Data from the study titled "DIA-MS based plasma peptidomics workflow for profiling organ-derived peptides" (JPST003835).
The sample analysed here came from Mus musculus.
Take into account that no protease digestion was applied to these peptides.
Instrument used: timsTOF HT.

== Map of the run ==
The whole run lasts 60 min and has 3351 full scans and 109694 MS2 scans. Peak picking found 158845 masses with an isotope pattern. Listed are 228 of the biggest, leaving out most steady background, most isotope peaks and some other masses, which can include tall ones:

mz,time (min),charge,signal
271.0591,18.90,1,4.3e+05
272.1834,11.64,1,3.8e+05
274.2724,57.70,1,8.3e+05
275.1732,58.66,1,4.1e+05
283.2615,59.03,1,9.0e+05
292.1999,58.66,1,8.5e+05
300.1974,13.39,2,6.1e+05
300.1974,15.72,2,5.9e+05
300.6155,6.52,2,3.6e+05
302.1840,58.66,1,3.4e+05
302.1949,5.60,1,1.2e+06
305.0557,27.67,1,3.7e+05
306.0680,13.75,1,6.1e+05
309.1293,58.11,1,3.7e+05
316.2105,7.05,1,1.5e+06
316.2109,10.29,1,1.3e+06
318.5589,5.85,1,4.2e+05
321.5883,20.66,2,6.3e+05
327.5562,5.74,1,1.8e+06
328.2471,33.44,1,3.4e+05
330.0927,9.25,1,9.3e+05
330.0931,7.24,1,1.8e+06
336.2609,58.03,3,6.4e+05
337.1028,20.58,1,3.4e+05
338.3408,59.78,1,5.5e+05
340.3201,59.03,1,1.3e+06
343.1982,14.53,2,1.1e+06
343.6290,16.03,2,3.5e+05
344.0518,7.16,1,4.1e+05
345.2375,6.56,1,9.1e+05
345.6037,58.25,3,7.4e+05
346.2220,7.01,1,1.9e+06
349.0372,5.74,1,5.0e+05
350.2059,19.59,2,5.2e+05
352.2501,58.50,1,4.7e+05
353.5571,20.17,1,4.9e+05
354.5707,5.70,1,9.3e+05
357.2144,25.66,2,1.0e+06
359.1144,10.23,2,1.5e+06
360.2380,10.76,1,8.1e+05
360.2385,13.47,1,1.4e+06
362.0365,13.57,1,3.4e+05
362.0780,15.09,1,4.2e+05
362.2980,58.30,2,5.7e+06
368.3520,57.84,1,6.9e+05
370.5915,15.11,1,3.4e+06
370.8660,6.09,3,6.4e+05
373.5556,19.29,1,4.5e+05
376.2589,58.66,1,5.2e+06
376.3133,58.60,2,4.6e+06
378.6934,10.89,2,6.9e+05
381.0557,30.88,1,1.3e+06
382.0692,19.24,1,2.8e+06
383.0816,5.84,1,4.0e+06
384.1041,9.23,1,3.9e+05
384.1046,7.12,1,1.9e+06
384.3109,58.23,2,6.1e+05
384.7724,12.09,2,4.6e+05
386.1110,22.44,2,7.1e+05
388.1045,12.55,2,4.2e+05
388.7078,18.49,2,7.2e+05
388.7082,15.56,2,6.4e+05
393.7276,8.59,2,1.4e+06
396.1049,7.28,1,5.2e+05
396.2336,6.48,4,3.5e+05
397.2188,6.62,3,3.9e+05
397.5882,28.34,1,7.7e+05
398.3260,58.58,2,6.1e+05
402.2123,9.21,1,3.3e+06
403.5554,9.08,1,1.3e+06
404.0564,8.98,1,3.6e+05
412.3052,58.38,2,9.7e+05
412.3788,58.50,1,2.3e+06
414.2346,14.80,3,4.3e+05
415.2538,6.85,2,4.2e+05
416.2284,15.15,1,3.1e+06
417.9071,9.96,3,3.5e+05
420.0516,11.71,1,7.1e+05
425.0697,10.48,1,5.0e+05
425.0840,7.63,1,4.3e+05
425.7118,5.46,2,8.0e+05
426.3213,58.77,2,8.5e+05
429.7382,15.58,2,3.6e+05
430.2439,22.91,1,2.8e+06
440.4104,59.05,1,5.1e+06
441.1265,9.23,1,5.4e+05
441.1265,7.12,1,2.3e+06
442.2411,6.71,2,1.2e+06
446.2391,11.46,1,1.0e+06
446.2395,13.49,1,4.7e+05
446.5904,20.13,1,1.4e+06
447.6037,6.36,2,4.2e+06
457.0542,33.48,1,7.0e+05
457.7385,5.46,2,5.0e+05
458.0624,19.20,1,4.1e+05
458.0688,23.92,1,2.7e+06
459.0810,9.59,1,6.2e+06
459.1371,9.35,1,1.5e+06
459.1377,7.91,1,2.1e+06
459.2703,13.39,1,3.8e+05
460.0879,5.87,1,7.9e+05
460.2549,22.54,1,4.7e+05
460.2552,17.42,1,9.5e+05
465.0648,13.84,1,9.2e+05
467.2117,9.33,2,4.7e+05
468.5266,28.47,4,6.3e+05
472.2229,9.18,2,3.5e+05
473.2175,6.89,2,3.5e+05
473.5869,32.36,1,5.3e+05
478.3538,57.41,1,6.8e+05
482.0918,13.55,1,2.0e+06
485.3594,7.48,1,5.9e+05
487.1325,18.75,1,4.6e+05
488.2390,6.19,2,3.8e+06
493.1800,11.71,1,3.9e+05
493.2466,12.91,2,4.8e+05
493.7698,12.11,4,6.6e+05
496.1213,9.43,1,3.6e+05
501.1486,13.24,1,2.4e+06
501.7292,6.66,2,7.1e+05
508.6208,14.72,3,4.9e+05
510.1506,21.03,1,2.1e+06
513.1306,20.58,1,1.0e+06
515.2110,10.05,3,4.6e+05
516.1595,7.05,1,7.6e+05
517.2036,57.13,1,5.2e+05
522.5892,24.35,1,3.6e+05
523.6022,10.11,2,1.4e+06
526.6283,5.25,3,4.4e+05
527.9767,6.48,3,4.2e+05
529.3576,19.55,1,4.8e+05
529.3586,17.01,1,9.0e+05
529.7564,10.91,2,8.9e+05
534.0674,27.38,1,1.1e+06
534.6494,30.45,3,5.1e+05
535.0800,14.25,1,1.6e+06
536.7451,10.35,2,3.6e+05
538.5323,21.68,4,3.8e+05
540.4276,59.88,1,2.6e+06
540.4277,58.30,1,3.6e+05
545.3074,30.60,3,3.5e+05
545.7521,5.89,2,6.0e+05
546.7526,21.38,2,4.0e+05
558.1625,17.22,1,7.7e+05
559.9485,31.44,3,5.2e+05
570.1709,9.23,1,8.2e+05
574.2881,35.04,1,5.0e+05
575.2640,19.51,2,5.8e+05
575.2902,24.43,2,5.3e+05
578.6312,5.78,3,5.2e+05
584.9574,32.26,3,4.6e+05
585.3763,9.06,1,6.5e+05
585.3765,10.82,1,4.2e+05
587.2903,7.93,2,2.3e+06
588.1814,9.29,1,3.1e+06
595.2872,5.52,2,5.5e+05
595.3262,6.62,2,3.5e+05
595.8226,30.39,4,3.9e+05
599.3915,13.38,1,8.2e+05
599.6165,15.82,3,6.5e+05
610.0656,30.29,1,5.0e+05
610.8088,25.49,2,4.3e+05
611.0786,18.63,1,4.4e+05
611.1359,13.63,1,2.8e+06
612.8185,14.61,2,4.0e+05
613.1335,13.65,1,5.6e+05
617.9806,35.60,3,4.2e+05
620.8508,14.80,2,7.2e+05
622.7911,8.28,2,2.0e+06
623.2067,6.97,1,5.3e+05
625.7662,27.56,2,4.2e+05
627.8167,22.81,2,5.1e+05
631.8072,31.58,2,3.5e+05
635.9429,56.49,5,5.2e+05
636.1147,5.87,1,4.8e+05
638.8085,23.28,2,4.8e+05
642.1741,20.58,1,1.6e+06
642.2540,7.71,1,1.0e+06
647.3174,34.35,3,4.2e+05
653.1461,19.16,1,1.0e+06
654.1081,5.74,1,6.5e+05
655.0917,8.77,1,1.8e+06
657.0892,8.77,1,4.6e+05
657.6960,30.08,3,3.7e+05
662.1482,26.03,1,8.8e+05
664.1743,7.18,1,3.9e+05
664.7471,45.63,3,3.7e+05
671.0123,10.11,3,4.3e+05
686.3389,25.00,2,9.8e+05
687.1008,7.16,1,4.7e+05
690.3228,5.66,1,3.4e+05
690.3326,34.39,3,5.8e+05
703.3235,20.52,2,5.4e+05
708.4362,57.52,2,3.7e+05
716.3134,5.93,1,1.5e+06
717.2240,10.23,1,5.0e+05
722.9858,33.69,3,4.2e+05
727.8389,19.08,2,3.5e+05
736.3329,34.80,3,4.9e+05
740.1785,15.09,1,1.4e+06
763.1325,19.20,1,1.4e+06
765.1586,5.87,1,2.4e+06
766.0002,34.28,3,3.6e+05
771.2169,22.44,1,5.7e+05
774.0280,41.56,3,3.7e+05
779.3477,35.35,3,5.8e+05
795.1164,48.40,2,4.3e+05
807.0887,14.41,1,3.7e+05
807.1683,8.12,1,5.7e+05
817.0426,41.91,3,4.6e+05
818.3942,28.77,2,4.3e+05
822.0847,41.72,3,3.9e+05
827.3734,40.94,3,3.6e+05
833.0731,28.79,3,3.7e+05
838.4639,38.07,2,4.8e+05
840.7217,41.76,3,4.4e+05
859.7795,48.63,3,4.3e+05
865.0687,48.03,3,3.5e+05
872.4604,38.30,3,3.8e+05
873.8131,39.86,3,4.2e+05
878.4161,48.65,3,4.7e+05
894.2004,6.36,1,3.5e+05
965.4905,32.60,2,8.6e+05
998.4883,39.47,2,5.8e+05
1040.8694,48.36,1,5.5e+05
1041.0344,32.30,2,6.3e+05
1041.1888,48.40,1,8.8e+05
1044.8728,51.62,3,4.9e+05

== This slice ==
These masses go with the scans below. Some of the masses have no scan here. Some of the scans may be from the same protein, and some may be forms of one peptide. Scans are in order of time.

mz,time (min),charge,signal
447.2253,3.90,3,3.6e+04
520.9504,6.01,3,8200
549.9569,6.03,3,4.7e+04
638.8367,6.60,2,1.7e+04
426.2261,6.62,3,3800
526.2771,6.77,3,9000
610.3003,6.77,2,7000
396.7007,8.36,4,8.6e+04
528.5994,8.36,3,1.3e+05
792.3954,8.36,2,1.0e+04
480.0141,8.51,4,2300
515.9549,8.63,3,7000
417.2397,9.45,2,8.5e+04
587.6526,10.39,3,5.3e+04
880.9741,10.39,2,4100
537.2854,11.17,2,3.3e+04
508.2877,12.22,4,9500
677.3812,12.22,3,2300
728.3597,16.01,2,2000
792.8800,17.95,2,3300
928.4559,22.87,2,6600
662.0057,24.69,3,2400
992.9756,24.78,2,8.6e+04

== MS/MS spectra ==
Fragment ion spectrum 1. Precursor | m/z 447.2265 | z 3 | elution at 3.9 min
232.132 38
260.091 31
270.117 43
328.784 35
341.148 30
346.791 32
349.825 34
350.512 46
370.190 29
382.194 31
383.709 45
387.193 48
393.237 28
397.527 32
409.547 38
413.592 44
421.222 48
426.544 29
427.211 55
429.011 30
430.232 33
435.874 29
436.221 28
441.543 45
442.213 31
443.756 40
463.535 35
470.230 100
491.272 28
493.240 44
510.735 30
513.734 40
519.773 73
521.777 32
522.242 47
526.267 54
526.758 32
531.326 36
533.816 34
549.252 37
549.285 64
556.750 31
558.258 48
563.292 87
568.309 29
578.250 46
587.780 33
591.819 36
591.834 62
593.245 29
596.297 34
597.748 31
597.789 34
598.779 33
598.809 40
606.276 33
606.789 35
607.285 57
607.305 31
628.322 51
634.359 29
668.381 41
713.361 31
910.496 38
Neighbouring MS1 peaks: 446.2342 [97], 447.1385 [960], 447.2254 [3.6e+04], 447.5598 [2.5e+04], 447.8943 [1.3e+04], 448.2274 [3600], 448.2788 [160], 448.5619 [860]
Proposed peptide: KPEGSQDKSLHN (good)
Source protein: Secretogranin-3 (Scg3, P47867)
Fragment ions: y2 = 270.117, b8-NH3++ = 427.211, prec-NH3+++ = 441.543, y4 = 470.230, y9++ = 493.240, b10-H2O++ = 526.758, y10-NH3++ = 549.252, y11++ = 606.276, y6 = 713.361

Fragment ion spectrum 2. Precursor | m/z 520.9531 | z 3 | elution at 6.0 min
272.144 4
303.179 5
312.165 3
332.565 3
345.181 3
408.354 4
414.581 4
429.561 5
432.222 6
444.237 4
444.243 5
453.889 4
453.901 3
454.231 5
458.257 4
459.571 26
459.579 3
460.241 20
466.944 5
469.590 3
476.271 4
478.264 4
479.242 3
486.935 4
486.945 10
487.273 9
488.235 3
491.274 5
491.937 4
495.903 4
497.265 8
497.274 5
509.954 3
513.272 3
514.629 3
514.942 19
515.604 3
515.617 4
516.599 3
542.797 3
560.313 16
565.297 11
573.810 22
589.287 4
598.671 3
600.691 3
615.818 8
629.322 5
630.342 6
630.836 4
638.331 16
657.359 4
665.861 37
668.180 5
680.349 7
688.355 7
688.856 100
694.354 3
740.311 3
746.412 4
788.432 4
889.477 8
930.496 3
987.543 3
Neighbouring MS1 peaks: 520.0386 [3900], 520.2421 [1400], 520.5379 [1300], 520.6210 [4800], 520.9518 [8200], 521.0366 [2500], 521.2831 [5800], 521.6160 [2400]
Proposed peptide: AITEKETVEKERQ (good)
Source protein: Secretogranin-3 (Scg3, P47867)
Fragment ions: y4-NH3++ = 272.144, y2 = 303.179, y5++ = 345.181, y3 = 432.222, y11+++ = 459.571, internal TEKE = 488.235, y12+++ = 497.265, prec-H2O+++ = 514.942, y4 = 560.313, b10++ = 565.297, y9++ = 573.810, y10-H2O++ = 629.322, y10++ = 638.331, y11-NH3++ = 680.349, y11++ = 688.856, y6 = 788.432, y7 = 889.477

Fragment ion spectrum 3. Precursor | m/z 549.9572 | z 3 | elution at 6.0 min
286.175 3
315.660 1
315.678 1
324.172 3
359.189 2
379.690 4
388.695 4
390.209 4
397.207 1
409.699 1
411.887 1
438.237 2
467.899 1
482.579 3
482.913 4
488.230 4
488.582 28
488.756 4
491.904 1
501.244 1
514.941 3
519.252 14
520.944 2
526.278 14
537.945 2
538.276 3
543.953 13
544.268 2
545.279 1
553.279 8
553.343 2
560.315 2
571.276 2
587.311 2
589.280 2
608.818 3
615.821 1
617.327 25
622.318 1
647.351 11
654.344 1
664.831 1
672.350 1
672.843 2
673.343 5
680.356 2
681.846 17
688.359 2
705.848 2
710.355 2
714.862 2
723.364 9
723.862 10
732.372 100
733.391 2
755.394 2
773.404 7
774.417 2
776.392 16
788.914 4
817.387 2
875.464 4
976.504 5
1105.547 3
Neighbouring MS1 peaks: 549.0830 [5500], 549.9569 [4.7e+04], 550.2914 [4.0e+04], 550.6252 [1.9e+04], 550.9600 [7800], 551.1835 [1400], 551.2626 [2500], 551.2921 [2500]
Compared with scan 2, this peptide measures about 87.01 Da heavier. Moved by the same mass, divided by the ion's charge: that scan's y5++ to 388.695 (y6++ here), y6 to 875.464 (y7 here), y7 to 976.504 (y8 here), y9++ to 617.327 (y10++ here), y10++ to 681.846 (y11++ here).
Proposed peptide: AITEKETVEKERQS (firm)
Source protein: Secretogranin-3 (Scg3, P47867)
Fragment ions: b3 = 286.175, y5-NH3++ = 315.660, y5++ = 324.172, y6-H2O++ = 379.690, y6++ = 388.695, y3 = 390.209, b4-H2O = 397.207, y7++ = 438.237, y12+++ = 488.582, y8++ = 488.756, y4-H2O = 501.244, y4 = 519.252, y13+++ = 526.278, prec-H2O+++ = 543.953, y9-H2O++ = 544.268, y9++ = 553.279, y10-NH3++ = 608.818, y10++ = 617.327, y5 = 647.351, b6-H2O = 654.344, b6 = 672.350, y11-H2O++ = 672.843, y11-NH3++ = 673.343, y11++ = 681.846, y12-H2O++ = 723.364, y12-NH3++ = 723.862, y12++ = 732.372, b7-H2O = 755.394, b7 = 773.404, y6 = 776.392, y13++ = 788.914, y7 = 875.464, y8 = 976.504, y9 = 1105.547

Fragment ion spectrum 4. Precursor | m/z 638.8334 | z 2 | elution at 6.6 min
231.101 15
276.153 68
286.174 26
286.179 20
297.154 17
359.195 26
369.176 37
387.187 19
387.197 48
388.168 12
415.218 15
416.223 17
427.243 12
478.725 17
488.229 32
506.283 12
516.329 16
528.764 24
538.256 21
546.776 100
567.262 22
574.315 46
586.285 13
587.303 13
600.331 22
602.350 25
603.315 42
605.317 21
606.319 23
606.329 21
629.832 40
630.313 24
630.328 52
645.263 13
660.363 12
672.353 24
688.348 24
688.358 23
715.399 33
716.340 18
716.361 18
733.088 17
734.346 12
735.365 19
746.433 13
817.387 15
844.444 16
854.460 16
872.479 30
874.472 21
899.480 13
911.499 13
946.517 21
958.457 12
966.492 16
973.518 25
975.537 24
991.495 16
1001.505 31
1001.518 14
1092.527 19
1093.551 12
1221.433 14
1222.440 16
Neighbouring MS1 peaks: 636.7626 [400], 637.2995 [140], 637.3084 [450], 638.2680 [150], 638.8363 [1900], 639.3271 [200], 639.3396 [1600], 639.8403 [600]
Compared with scan 3, the neutral mass is about 371.20 Da lighter. Recurring here: that scan's b3 and b6. Shifted by that mass, divided by the ion's charge: scan 3's y5 to 276.153 (y2 here), y8 to 605.317 (y5 here), y9 to 734.346 (y6 here), y12++ to 546.776 (y9++ here), y13++ to 603.315 (y10++ here).
Proposed peptide: AITEKETVEKE (firm)
Source protein: Secretogranin-3 (Scg3, P47867)
Fragment ions: y2 = 276.153, b3 = 286.174, internal TEK = 359.195, y3-H2O = 387.187, y3-NH3 = 388.168, b4 = 415.218, y9-NH3++ = 538.256, y9++ = 546.776, y5-H2O = 587.303, y10++ = 603.315, y5 = 605.317, prec-H2O++ = 629.832, prec-NH3++ = 630.328, b6 = 672.353, y6-H2O = 716.340, y6 = 734.346, y7-H2O = 844.444, b8-H2O = 854.460, b8 = 872.479, a9 = 973.518, y8 = 991.495, b9 = 1001.518, y9 = 1092.527

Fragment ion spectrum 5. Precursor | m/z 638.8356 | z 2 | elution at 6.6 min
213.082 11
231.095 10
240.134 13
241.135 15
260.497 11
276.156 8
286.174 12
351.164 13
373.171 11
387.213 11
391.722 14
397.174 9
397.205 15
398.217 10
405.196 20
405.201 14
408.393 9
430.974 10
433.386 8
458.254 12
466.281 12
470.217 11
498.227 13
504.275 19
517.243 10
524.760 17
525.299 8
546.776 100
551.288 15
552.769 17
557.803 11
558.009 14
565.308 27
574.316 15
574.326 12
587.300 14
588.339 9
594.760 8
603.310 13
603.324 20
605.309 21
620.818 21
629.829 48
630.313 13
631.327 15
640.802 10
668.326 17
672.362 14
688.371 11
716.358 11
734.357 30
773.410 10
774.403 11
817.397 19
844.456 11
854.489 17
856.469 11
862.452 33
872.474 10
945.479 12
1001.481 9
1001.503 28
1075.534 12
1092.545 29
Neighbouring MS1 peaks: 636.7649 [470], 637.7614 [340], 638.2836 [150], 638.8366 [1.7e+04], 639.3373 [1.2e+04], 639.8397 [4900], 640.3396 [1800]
Same precursor as scan 4 and at about the same time. Recurring here: that scan's b8, b9, y2, y5, y6, y9, y9++ and y10++.
Proposed peptide: AITEKETVEKE (firm)
Source protein: Secretogranin-3 (Scg3, P47867)
Fragment ions: y2 = 276.156, b3 = 286.174, b7++ = 387.213, b4-H2O = 397.205, y3 = 405.196, y4 = 504.275, b5-H2O = 525.299, y9++ = 546.776, b10++ = 565.308, y5-H2O = 587.300, y10++ = 603.310, y5 = 605.309, prec-H2O++ = 629.829, prec-NH3++ = 630.313, b6 = 672.362, y6-H2O = 716.358, y6 = 734.357, b7 = 773.410, y7-H2O = 844.456, y7 = 862.452, b8 = 872.474, b9 = 1001.503, y9-NH3 = 1075.534, y9 = 1092.545

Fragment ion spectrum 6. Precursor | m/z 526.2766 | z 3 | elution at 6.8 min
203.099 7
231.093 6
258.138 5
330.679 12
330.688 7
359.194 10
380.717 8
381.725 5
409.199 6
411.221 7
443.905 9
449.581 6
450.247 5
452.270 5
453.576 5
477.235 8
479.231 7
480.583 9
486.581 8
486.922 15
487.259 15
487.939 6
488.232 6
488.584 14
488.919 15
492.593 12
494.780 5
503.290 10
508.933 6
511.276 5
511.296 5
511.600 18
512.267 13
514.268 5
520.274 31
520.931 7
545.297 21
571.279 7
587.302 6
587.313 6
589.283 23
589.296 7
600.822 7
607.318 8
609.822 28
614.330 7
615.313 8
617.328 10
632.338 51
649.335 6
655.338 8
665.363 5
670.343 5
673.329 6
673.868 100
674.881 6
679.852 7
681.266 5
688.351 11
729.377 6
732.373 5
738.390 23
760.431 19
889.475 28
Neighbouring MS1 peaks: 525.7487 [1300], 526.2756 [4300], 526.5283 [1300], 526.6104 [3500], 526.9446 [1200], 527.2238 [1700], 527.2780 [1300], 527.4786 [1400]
Proposed peptide: TEKETVEKERQSI (firm)
Source protein: Secretogranin-3 (Scg3, P47867)
Fragment ions: a2 = 203.099, b2 = 231.093, b3 = 359.194, y6++ = 380.717, b7++ = 409.199, y11+++ = 449.581, b4 = 488.232, y12+++ = 492.593, y8++ = 494.780, y4 = 503.290, prec-H2O+++ = 520.274, y9++ = 545.297, b5-H2O = 571.279, b5 = 589.283, y10-H2O++ = 600.822, b10-NH3++ = 607.318, y10++ = 609.822, y5-H2O = 614.330, y5-NH3 = 615.313, y5 = 632.338, y11-NH3++ = 665.363, b6-H2O = 670.343, y11++ = 673.868, b11++ = 679.852, b6 = 688.351, y12-H2O++ = 729.377, y12++ = 738.390, y6 = 760.431, y7 = 889.475

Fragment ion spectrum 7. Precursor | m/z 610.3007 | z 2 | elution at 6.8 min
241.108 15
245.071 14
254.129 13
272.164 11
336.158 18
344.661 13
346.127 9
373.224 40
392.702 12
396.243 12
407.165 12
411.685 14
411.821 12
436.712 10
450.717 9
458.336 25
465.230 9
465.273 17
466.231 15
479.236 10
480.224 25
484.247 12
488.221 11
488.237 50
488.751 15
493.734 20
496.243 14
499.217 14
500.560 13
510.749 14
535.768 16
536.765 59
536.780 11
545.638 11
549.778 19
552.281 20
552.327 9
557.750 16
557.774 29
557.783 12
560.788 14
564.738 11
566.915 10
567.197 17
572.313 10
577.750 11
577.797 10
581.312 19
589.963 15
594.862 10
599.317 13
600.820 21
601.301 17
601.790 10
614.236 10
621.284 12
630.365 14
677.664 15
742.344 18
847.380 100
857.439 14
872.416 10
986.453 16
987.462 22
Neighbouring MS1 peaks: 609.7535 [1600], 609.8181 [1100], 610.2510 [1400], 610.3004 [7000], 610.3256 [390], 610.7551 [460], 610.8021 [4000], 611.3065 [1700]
Proposed peptide: FPKPEGSQDKS (firm)
Source protein: Secretogranin-3 (Scg3, P47867)
Fragment ions: b3 = 373.224, y9-H2O++ = 479.236, y9++ = 488.237, b9++ = 493.734, internal PEGSQ = 499.217, y10++ = 536.765, b10++ = 557.783, b5-H2O = 581.312, b5 = 599.317, prec-H2O++ = 601.301, prec-NH3++ = 601.790, y6 = 621.284, y8 = 847.380, b9 = 986.453

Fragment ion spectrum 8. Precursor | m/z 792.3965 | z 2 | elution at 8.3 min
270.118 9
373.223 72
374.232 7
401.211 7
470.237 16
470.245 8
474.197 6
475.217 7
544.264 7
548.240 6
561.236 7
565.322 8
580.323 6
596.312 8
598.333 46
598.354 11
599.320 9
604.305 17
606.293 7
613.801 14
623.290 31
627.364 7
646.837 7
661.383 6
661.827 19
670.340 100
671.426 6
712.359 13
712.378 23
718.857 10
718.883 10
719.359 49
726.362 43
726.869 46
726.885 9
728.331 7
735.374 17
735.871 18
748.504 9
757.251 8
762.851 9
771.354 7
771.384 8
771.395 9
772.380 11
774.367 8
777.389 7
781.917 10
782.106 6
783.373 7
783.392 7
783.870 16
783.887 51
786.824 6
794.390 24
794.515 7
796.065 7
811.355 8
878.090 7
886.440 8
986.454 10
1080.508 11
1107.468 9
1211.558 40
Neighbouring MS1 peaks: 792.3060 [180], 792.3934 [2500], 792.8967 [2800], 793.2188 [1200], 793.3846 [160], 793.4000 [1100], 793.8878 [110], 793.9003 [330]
Against scan 7, this peptide measures about 364.19 Da heavier. Shared peaks include scan 7's b3, b5 and b9. Moved by the same mass, divided by the ion's charge: scan 7's y8 to 1211.558 (y11 here), y9++ to 670.340 (y12++ here), y10++ to 718.857 (y13++ here).
Proposed peptide: FPKPEGSQDKSLHN (firm)
Source protein: Secretogranin-3 (Scg3, P47867)
Fragment ions: y2 = 270.118, b3 = 373.223, y4 = 470.237, y5-H2O = 580.323, y5 = 598.333, b5 = 599.320, y11++ = 606.293, y12-NH3++ = 661.827, y12++ = 670.340, y13++ = 718.857, b13++ = 726.362, b13++ iso1 = 726.869, prec-H2O++ = 783.392, prec-NH3++ = 783.887, b9 = 986.454, y11 = 1211.558

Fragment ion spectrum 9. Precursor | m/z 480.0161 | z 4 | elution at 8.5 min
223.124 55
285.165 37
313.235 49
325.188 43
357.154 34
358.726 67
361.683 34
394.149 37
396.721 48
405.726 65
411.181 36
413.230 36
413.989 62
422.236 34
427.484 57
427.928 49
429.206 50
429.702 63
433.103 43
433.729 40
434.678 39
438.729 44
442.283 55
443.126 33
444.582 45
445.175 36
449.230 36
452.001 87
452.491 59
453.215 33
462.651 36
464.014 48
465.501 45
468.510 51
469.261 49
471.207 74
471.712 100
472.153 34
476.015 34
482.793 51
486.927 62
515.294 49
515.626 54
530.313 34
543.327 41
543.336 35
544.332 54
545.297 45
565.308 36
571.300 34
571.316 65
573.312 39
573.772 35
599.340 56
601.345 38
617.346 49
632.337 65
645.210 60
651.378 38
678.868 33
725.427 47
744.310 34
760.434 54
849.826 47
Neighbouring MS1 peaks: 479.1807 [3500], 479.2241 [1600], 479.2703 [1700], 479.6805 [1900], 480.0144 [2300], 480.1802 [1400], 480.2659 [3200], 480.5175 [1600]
Compared with scan 6, the neutral mass is about 340.23 Da heavier. Shared peaks include that scan's y5, y6 and y9++. Moved by the same mass: that scan's b2 to 571.316 (b5 here).
Proposed peptide: RAITEKETVEKERQSI (good)
Source protein: Secretogranin-3 (Scg3, P47867)
Fragment ions: a3 = 313.235, b7-H2O++ = 405.726, b4 = 442.283, a5 = 543.327, y9++ = 545.297, b5 = 571.316, y5 = 632.337, y6 = 760.434

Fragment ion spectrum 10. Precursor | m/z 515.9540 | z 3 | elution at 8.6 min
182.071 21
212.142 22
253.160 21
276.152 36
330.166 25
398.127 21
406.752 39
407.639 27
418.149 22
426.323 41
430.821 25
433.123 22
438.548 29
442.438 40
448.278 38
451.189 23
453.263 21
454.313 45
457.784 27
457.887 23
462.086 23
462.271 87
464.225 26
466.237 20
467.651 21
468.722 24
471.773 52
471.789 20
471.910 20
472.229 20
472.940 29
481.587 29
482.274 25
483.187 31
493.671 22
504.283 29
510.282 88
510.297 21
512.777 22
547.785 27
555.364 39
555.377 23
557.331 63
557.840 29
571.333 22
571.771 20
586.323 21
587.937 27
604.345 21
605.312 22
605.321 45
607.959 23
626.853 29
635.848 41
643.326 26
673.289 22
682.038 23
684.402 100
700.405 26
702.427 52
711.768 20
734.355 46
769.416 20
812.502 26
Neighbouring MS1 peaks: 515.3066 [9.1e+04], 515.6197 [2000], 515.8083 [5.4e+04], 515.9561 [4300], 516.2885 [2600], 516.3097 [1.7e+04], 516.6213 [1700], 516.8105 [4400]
Against scan 5, the neutral mass is about 269.18 Da heavier. Recurring here: scan 5's y2, y5 and y6. Shifted by that mass: that scan's b3 to 555.364 (b5 here).
Proposed peptide: LRAITEKETVEKE (firm)
Source protein: Secretogranin-3 (Scg3, P47867)
Fragment ions: y2 = 276.152, internal ETV = 330.166, b7++ = 406.752, b4 = 454.313, b8-H2O++ = 462.271, prec-NH3+++ = 510.282, b5 = 555.364, b10++ = 571.333, y5 = 605.312, b11-H2O++ = 626.853, b11++ = 635.848, b6 = 684.402, y6 = 734.355, b7 = 812.502

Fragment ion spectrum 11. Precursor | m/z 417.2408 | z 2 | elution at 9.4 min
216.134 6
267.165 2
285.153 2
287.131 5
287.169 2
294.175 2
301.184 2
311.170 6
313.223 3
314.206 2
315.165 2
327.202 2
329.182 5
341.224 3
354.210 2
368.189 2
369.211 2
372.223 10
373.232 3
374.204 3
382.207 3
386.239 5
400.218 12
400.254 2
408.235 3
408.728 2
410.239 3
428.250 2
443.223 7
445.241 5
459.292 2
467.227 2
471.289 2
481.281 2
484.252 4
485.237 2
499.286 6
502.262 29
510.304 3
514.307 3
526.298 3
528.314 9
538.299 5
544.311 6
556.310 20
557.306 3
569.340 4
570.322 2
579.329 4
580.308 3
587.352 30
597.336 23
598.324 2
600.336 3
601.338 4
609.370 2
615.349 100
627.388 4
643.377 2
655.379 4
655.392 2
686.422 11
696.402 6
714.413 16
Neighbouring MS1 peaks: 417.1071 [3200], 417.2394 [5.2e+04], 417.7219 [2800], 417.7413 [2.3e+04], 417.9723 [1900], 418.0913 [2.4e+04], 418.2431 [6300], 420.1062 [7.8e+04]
Proposed peptide: SKASAGLVT (good)
Source protein: Stromal cell-derived factor 2-like protein 1 (Sdf2l1, Q9ESP1)
Fragment ions: b2 = 216.134, b3 = 287.169, y3-H2O = 314.206, internal SAGL = 329.182, b4 = 374.204, prec-H2O++ = 408.235, prec-NH3++ = 408.728, b5 = 445.241, b6-H2O = 484.252, b6-NH3 = 485.237, b6 = 502.262, a7 = 587.352, b7-H2O = 597.336, b7-NH3 = 598.324, y7-H2O = 600.336, b7 = 615.349, a8 = 686.422, b8-H2O = 696.402, b8 = 714.413

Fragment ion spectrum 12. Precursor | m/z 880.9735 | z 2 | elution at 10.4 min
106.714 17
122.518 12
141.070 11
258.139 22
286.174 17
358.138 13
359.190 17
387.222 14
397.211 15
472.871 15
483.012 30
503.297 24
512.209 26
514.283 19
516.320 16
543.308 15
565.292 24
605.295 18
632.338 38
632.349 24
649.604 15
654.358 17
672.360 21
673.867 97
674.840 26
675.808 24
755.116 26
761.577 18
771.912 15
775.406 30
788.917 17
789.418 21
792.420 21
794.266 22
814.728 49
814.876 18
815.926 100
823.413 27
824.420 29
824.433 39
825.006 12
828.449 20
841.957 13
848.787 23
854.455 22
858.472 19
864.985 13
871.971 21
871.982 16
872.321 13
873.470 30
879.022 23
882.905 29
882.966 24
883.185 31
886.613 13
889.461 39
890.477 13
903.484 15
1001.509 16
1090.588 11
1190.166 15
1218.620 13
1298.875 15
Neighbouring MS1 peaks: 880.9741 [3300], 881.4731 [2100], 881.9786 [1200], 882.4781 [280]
Compared with scan 3, the neutral mass is about 113.08 Da heavier. The peaks in common include scan 3's b3 and b6. Moved by the same mass, divided by the ion's charge: that scan's y3 to 503.297 (y4 here), y4 to 632.338 (y5 here), y6 to 889.461 (y7 here), y9 to 1218.620 (y10 here), y10++ to 673.867 (y11++ here).
Proposed peptide: AITEKETVEKERQSI (firm)
Source protein: Secretogranin-3 (Scg3, P47867)
Fragment ions: b3 = 286.174, internal TEK = 359.190, b4-H2O = 397.211, y4 = 503.297, b5 = 543.308, y5 = 632.338, b6-H2O = 654.358, b6 = 672.360, y11++ = 673.867, b13++ = 771.912, y13++ = 788.917, y13++ iso1 = 789.418, b8-H2O = 854.455, prec-H2O++ = 871.971, y7 = 889.461, b9 = 1001.509, y10 = 1218.620

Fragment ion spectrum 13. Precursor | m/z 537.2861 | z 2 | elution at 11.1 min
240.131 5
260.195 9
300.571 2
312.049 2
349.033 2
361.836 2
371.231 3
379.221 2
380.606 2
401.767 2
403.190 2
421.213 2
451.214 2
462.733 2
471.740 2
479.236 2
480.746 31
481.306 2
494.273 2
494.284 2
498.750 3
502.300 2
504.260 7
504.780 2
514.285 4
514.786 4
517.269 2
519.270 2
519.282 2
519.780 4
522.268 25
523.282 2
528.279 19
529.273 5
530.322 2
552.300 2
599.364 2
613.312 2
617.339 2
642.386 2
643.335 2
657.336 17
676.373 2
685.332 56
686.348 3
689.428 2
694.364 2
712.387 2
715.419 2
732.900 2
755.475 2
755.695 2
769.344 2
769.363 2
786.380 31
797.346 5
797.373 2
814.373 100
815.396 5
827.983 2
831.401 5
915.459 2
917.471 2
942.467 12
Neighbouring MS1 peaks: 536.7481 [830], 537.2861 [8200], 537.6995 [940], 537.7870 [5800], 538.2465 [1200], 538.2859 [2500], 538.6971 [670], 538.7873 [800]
Proposed peptide: RTYTYEKL (firm)
Source protein: Catenin beta-1 (Ctnnb1, Q02248)
Fragment ions: y2 = 260.195, y3-H2O = 371.231, b3 = 421.213, b7-H2O++ = 462.733, b7++ = 471.740, a4 = 494.273, b4-H2O = 504.260, b4 = 522.268, prec-H2O++ = 528.279, y4 = 552.300, a5 = 657.336, b5 = 685.332, a6 = 786.380, b6-NH3 = 797.346, b6 = 814.373, y7 = 917.471, b7 = 942.467

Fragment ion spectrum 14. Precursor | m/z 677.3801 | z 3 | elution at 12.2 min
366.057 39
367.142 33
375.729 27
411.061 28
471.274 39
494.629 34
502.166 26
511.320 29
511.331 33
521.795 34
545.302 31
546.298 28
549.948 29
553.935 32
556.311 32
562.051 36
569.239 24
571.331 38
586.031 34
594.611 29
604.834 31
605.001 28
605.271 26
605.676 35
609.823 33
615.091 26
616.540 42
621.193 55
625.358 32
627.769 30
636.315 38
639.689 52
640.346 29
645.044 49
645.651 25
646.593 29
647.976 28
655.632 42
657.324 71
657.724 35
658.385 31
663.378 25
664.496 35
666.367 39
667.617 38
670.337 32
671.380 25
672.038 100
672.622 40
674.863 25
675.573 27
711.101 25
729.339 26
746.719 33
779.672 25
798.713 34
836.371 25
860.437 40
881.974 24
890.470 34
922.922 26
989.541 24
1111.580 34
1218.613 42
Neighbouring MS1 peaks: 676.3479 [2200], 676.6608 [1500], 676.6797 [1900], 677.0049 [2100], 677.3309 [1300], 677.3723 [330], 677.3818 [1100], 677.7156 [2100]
Proposed peptide: LRAITEKETVEKERQSI (good)
Source protein: Secretogranin-3 (Scg3, P47867)
Fragment ions: b8++ = 471.274, b9++ = 521.795, y9++ = 545.302, b10++ = 571.331, y10++ = 609.823, prec-H2O+++ = 671.380, y10 = 1218.613

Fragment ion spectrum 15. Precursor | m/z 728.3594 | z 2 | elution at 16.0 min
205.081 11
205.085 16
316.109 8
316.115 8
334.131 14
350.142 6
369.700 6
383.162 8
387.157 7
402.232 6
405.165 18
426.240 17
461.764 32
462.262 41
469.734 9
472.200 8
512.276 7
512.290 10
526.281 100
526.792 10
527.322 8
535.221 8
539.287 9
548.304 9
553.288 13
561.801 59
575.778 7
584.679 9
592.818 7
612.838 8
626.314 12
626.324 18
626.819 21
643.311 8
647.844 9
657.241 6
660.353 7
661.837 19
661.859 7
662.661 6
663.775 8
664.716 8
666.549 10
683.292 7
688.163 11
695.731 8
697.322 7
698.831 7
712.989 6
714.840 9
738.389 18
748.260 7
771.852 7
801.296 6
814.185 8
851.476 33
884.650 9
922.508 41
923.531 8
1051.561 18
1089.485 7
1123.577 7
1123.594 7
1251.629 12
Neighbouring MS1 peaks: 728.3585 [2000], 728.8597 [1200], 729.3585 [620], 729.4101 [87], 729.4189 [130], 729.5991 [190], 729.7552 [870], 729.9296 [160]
Proposed peptide: RPLNEQIAEAEAD (firm)
Source protein: Secretogranin-3 (Scg3, P47867)
Fragment ions: y2 = 205.081, y3-H2O = 316.115, y3 = 334.131, b6++ = 369.700, y4-H2O = 387.157, y4 = 405.165, b7++ = 426.240, b8++ = 461.764, b9++ = 526.281, b10-NH3++ = 553.288, b10++ = 561.801, b11++ = 626.324, b12++ = 661.837, b6 = 738.389, b7 = 851.476, b8 = 922.508, b9 = 1051.561, y10 = 1089.485, b11 = 1251.629

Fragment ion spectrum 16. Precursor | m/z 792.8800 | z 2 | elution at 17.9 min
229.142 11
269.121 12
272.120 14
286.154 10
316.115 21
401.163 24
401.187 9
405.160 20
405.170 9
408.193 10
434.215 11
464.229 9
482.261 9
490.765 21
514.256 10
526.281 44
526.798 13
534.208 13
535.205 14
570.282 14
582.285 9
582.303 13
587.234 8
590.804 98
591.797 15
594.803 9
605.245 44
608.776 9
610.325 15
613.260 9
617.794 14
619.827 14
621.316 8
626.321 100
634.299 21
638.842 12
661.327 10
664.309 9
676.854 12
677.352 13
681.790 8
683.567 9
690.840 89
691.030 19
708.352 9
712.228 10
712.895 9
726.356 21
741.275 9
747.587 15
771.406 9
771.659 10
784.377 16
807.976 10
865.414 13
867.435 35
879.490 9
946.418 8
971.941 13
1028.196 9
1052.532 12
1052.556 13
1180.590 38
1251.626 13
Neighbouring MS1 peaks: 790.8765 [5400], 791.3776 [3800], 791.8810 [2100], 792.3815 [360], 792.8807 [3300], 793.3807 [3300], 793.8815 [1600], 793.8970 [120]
Relative to scan 15, the neutral mass is about 129.04 Da heavier. The peaks in common include scan 15's y4. Moved by the same mass, divided by the ion's charge: that scan's b6 to 867.435 (b7 here), b6++ to 434.215 (b7++ here), b7++ to 490.765 (b8++ here), b8++ to 526.281 (b9++ here), b9 to 1180.590 (b10 here).
Proposed peptide: ERPLNEQIAEAEAD (firm)
Source protein: Secretogranin-3 (Scg3, P47867)
Fragment ions: b2-NH3 = 269.121, b2 = 286.154, y3-H2O = 316.115, y4 = 405.160, b7++ = 434.215, b8++ = 490.765, b9++ = 526.281, y5 = 534.208, b10-NH3++ = 582.285, y6-H2O = 587.234, b10++ = 590.804, y6 = 605.245, b5 = 610.325, b11++ = 626.321, b12++ = 690.840, b13++ = 726.356, prec-NH3++ = 784.377, b7 = 867.435, b10 = 1180.590, b11 = 1251.626

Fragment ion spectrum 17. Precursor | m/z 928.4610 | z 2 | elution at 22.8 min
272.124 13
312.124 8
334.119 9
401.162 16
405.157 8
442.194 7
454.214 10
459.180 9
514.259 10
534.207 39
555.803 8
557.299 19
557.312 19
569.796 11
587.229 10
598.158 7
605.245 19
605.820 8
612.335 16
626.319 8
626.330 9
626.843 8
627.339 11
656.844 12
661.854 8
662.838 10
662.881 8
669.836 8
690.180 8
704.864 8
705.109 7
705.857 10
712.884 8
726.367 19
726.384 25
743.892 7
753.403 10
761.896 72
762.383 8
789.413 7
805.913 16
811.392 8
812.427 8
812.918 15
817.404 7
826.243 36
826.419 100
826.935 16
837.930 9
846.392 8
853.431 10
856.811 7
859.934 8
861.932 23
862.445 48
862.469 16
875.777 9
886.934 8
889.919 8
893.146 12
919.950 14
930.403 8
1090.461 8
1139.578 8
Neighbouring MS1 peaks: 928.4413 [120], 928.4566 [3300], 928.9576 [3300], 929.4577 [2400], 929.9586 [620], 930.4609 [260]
Relative to scan 16, the neutral mass is about 271.16 Da heavier. Shared peaks include scan 16's y4, y5 and y6. Shifted by that mass, divided by the ion's charge: that scan's b7++ to 569.796 (b10++ here), b9++ to 661.854 (b12++ here), b10++ to 726.384 (b13++ here), b11++ to 761.896 (b14++ here), b12++ to 826.419 (b15++ here).
Proposed peptide: LSAERPLNEQIAEAEAD (firm)
Source protein: Secretogranin-3 (Scg3, P47867)
Fragment ions: internal AEA = 272.124, y3 = 334.119, y4 = 405.157, y5 = 534.207, b5 = 557.299, b10++ = 569.796, y6-H2O = 587.229, y6 = 605.245, b11++ = 626.330, b12++ = 661.854, b13++ = 726.384, b14++ = 761.896, b15-H2O++ = 817.404, b15++ = 826.419, y8 = 846.392, b16-NH3++ = 853.431, b16++ = 861.932, prec-NH3++ = 919.950

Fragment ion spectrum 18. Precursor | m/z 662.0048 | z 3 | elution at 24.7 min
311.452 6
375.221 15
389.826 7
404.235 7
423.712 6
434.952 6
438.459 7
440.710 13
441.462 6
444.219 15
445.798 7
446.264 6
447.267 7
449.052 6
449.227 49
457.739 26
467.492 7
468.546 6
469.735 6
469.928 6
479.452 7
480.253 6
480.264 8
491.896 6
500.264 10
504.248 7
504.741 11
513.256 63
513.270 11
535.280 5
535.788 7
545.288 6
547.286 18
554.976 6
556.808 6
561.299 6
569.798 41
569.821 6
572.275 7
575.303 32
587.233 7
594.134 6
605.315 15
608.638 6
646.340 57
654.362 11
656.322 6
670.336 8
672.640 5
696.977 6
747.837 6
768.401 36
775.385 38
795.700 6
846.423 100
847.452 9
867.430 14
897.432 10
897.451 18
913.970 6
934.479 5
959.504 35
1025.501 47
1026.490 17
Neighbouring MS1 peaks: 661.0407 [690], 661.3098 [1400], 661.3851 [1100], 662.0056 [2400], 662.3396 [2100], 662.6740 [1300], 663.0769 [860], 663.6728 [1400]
Proposed peptide: SAERPLNEQIAEAEADKI (firm)
Source protein: Secretogranin-3 (Scg3, P47867)
Fragment ions: y3 = 375.221, y8++ = 423.712, b8-NH3++ = 440.710, b4 = 444.219, y4 = 446.264, b8++ = 449.227, y9++ = 480.253, b9-H2O++ = 504.248, b9-NH3++ = 504.741, b9++ = 513.256, y10-H2O++ = 535.280, b10++ = 569.798, y5 = 575.303, b11++ = 605.315, y6 = 646.340, b6 = 654.362, prec-NH3+++ = 656.322, b7 = 768.401, y7 = 775.385, y8 = 846.423, b8 = 897.451, y9 = 959.504, b9 = 1025.501

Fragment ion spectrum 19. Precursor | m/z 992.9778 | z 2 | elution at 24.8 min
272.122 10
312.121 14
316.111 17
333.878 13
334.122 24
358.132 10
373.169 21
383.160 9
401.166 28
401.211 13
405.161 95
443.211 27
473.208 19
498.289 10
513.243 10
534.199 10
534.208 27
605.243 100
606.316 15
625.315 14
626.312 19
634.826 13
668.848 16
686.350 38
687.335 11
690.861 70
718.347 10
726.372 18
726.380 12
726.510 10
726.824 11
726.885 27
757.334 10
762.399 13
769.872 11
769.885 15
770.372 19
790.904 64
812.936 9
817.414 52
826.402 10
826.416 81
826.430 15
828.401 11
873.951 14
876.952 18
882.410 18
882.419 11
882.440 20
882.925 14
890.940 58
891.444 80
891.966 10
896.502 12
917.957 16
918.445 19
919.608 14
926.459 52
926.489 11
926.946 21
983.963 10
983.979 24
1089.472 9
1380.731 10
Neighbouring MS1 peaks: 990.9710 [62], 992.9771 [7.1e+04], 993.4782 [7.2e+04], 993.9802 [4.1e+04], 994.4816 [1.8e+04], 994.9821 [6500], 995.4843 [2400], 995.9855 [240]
Against scan 17, this peptide measures about 129.03 Da heavier. Recurring here: scan 17's y3, y4, y5 and y6. Moved by the same mass, divided by the ion's charge: scan 17's b11++ to 690.861 (b12++ here), b12++ to 726.380 (b13++ here), b13++ to 790.904 (b14++ here), b14++ to 826.416 (b15++ here), b15++ to 890.940 (b16++ here).
Proposed peptide: ELSAERPLNEQIAEAEAD (firm)
Source protein: Secretogranin-3 (Scg3, P47867)
Fragment ions: internal AEA = 272.122, y3-H2O = 316.111, y3 = 334.122, internal AEAE = 401.166, y4 = 405.161, y5 = 534.208, y6 = 605.243, b11-H2O++ = 625.315, b6 = 686.350, b12++ = 690.861, b13++ = 726.380, b14++ = 790.904, b15-H2O++ = 817.414, b15++ = 826.416, y15++ = 828.401, b16-NH3++ = 882.419, b16-NH3++ iso1 = 882.925, b16++ = 890.940, b16++ iso1 = 891.444, b17-NH3++ = 917.957, b17++ = 926.459, prec-H2O++ = 983.979, y10 = 1089.472, b12 = 1380.731

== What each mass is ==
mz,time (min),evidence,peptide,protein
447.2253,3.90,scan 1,KPEGSQDKSLHN,Scg3
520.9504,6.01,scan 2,AITEKETVEKERQ,Scg3
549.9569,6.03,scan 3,AITEKETVEKERQS,Scg3
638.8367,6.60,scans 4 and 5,AITEKETVEKE,Scg3
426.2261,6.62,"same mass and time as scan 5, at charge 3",AITEKETVEKE,Scg3
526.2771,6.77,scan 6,TEKETVEKERQSI,Scg3
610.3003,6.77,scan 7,FPKPEGSQDKS,Scg3
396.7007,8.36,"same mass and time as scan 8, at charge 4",FPKPEGSQDKSLHN,Scg3
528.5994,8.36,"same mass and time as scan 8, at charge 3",FPKPEGSQDKSLHN,Scg3
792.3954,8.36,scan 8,FPKPEGSQDKSLHN,Scg3
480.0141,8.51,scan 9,RAITEKETVEKERQSI,Scg3
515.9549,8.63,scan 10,LRAITEKETVEKE,Scg3
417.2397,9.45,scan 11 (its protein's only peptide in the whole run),SKASAGLVT,Sdf2l1 (rests on one peptide)
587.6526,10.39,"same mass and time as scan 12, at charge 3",AITEKETVEKERQSI,Scg3
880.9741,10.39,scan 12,AITEKETVEKERQSI,Scg3
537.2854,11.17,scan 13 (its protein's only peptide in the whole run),RTYTYEKL,Ctnnb1 (rests on one peptide)
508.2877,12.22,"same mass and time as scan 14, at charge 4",LRAITEKETVEKERQSI,Scg3
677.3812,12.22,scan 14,LRAITEKETVEKERQSI,Scg3
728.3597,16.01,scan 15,RPLNEQIAEAEAD,Scg3
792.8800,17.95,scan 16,ERPLNEQIAEAEAD,Scg3
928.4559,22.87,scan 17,LSAERPLNEQIAEAEAD,Scg3
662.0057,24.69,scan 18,SAERPLNEQIAEAEADKI,Scg3
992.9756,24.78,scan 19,ELSAERPLNEQIAEAEAD,Scg3

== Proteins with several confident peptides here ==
- Scans 1, 2, 3, 4, 5, 6, 7, 8, 9, 10, 12, 14, 15, 16, 17, 18 and 19: 16 peptides of Secretogranin-3 (Scg3, P47867). These scans cover residues 23-36, 38-57 and 81-97 of its 471 residues.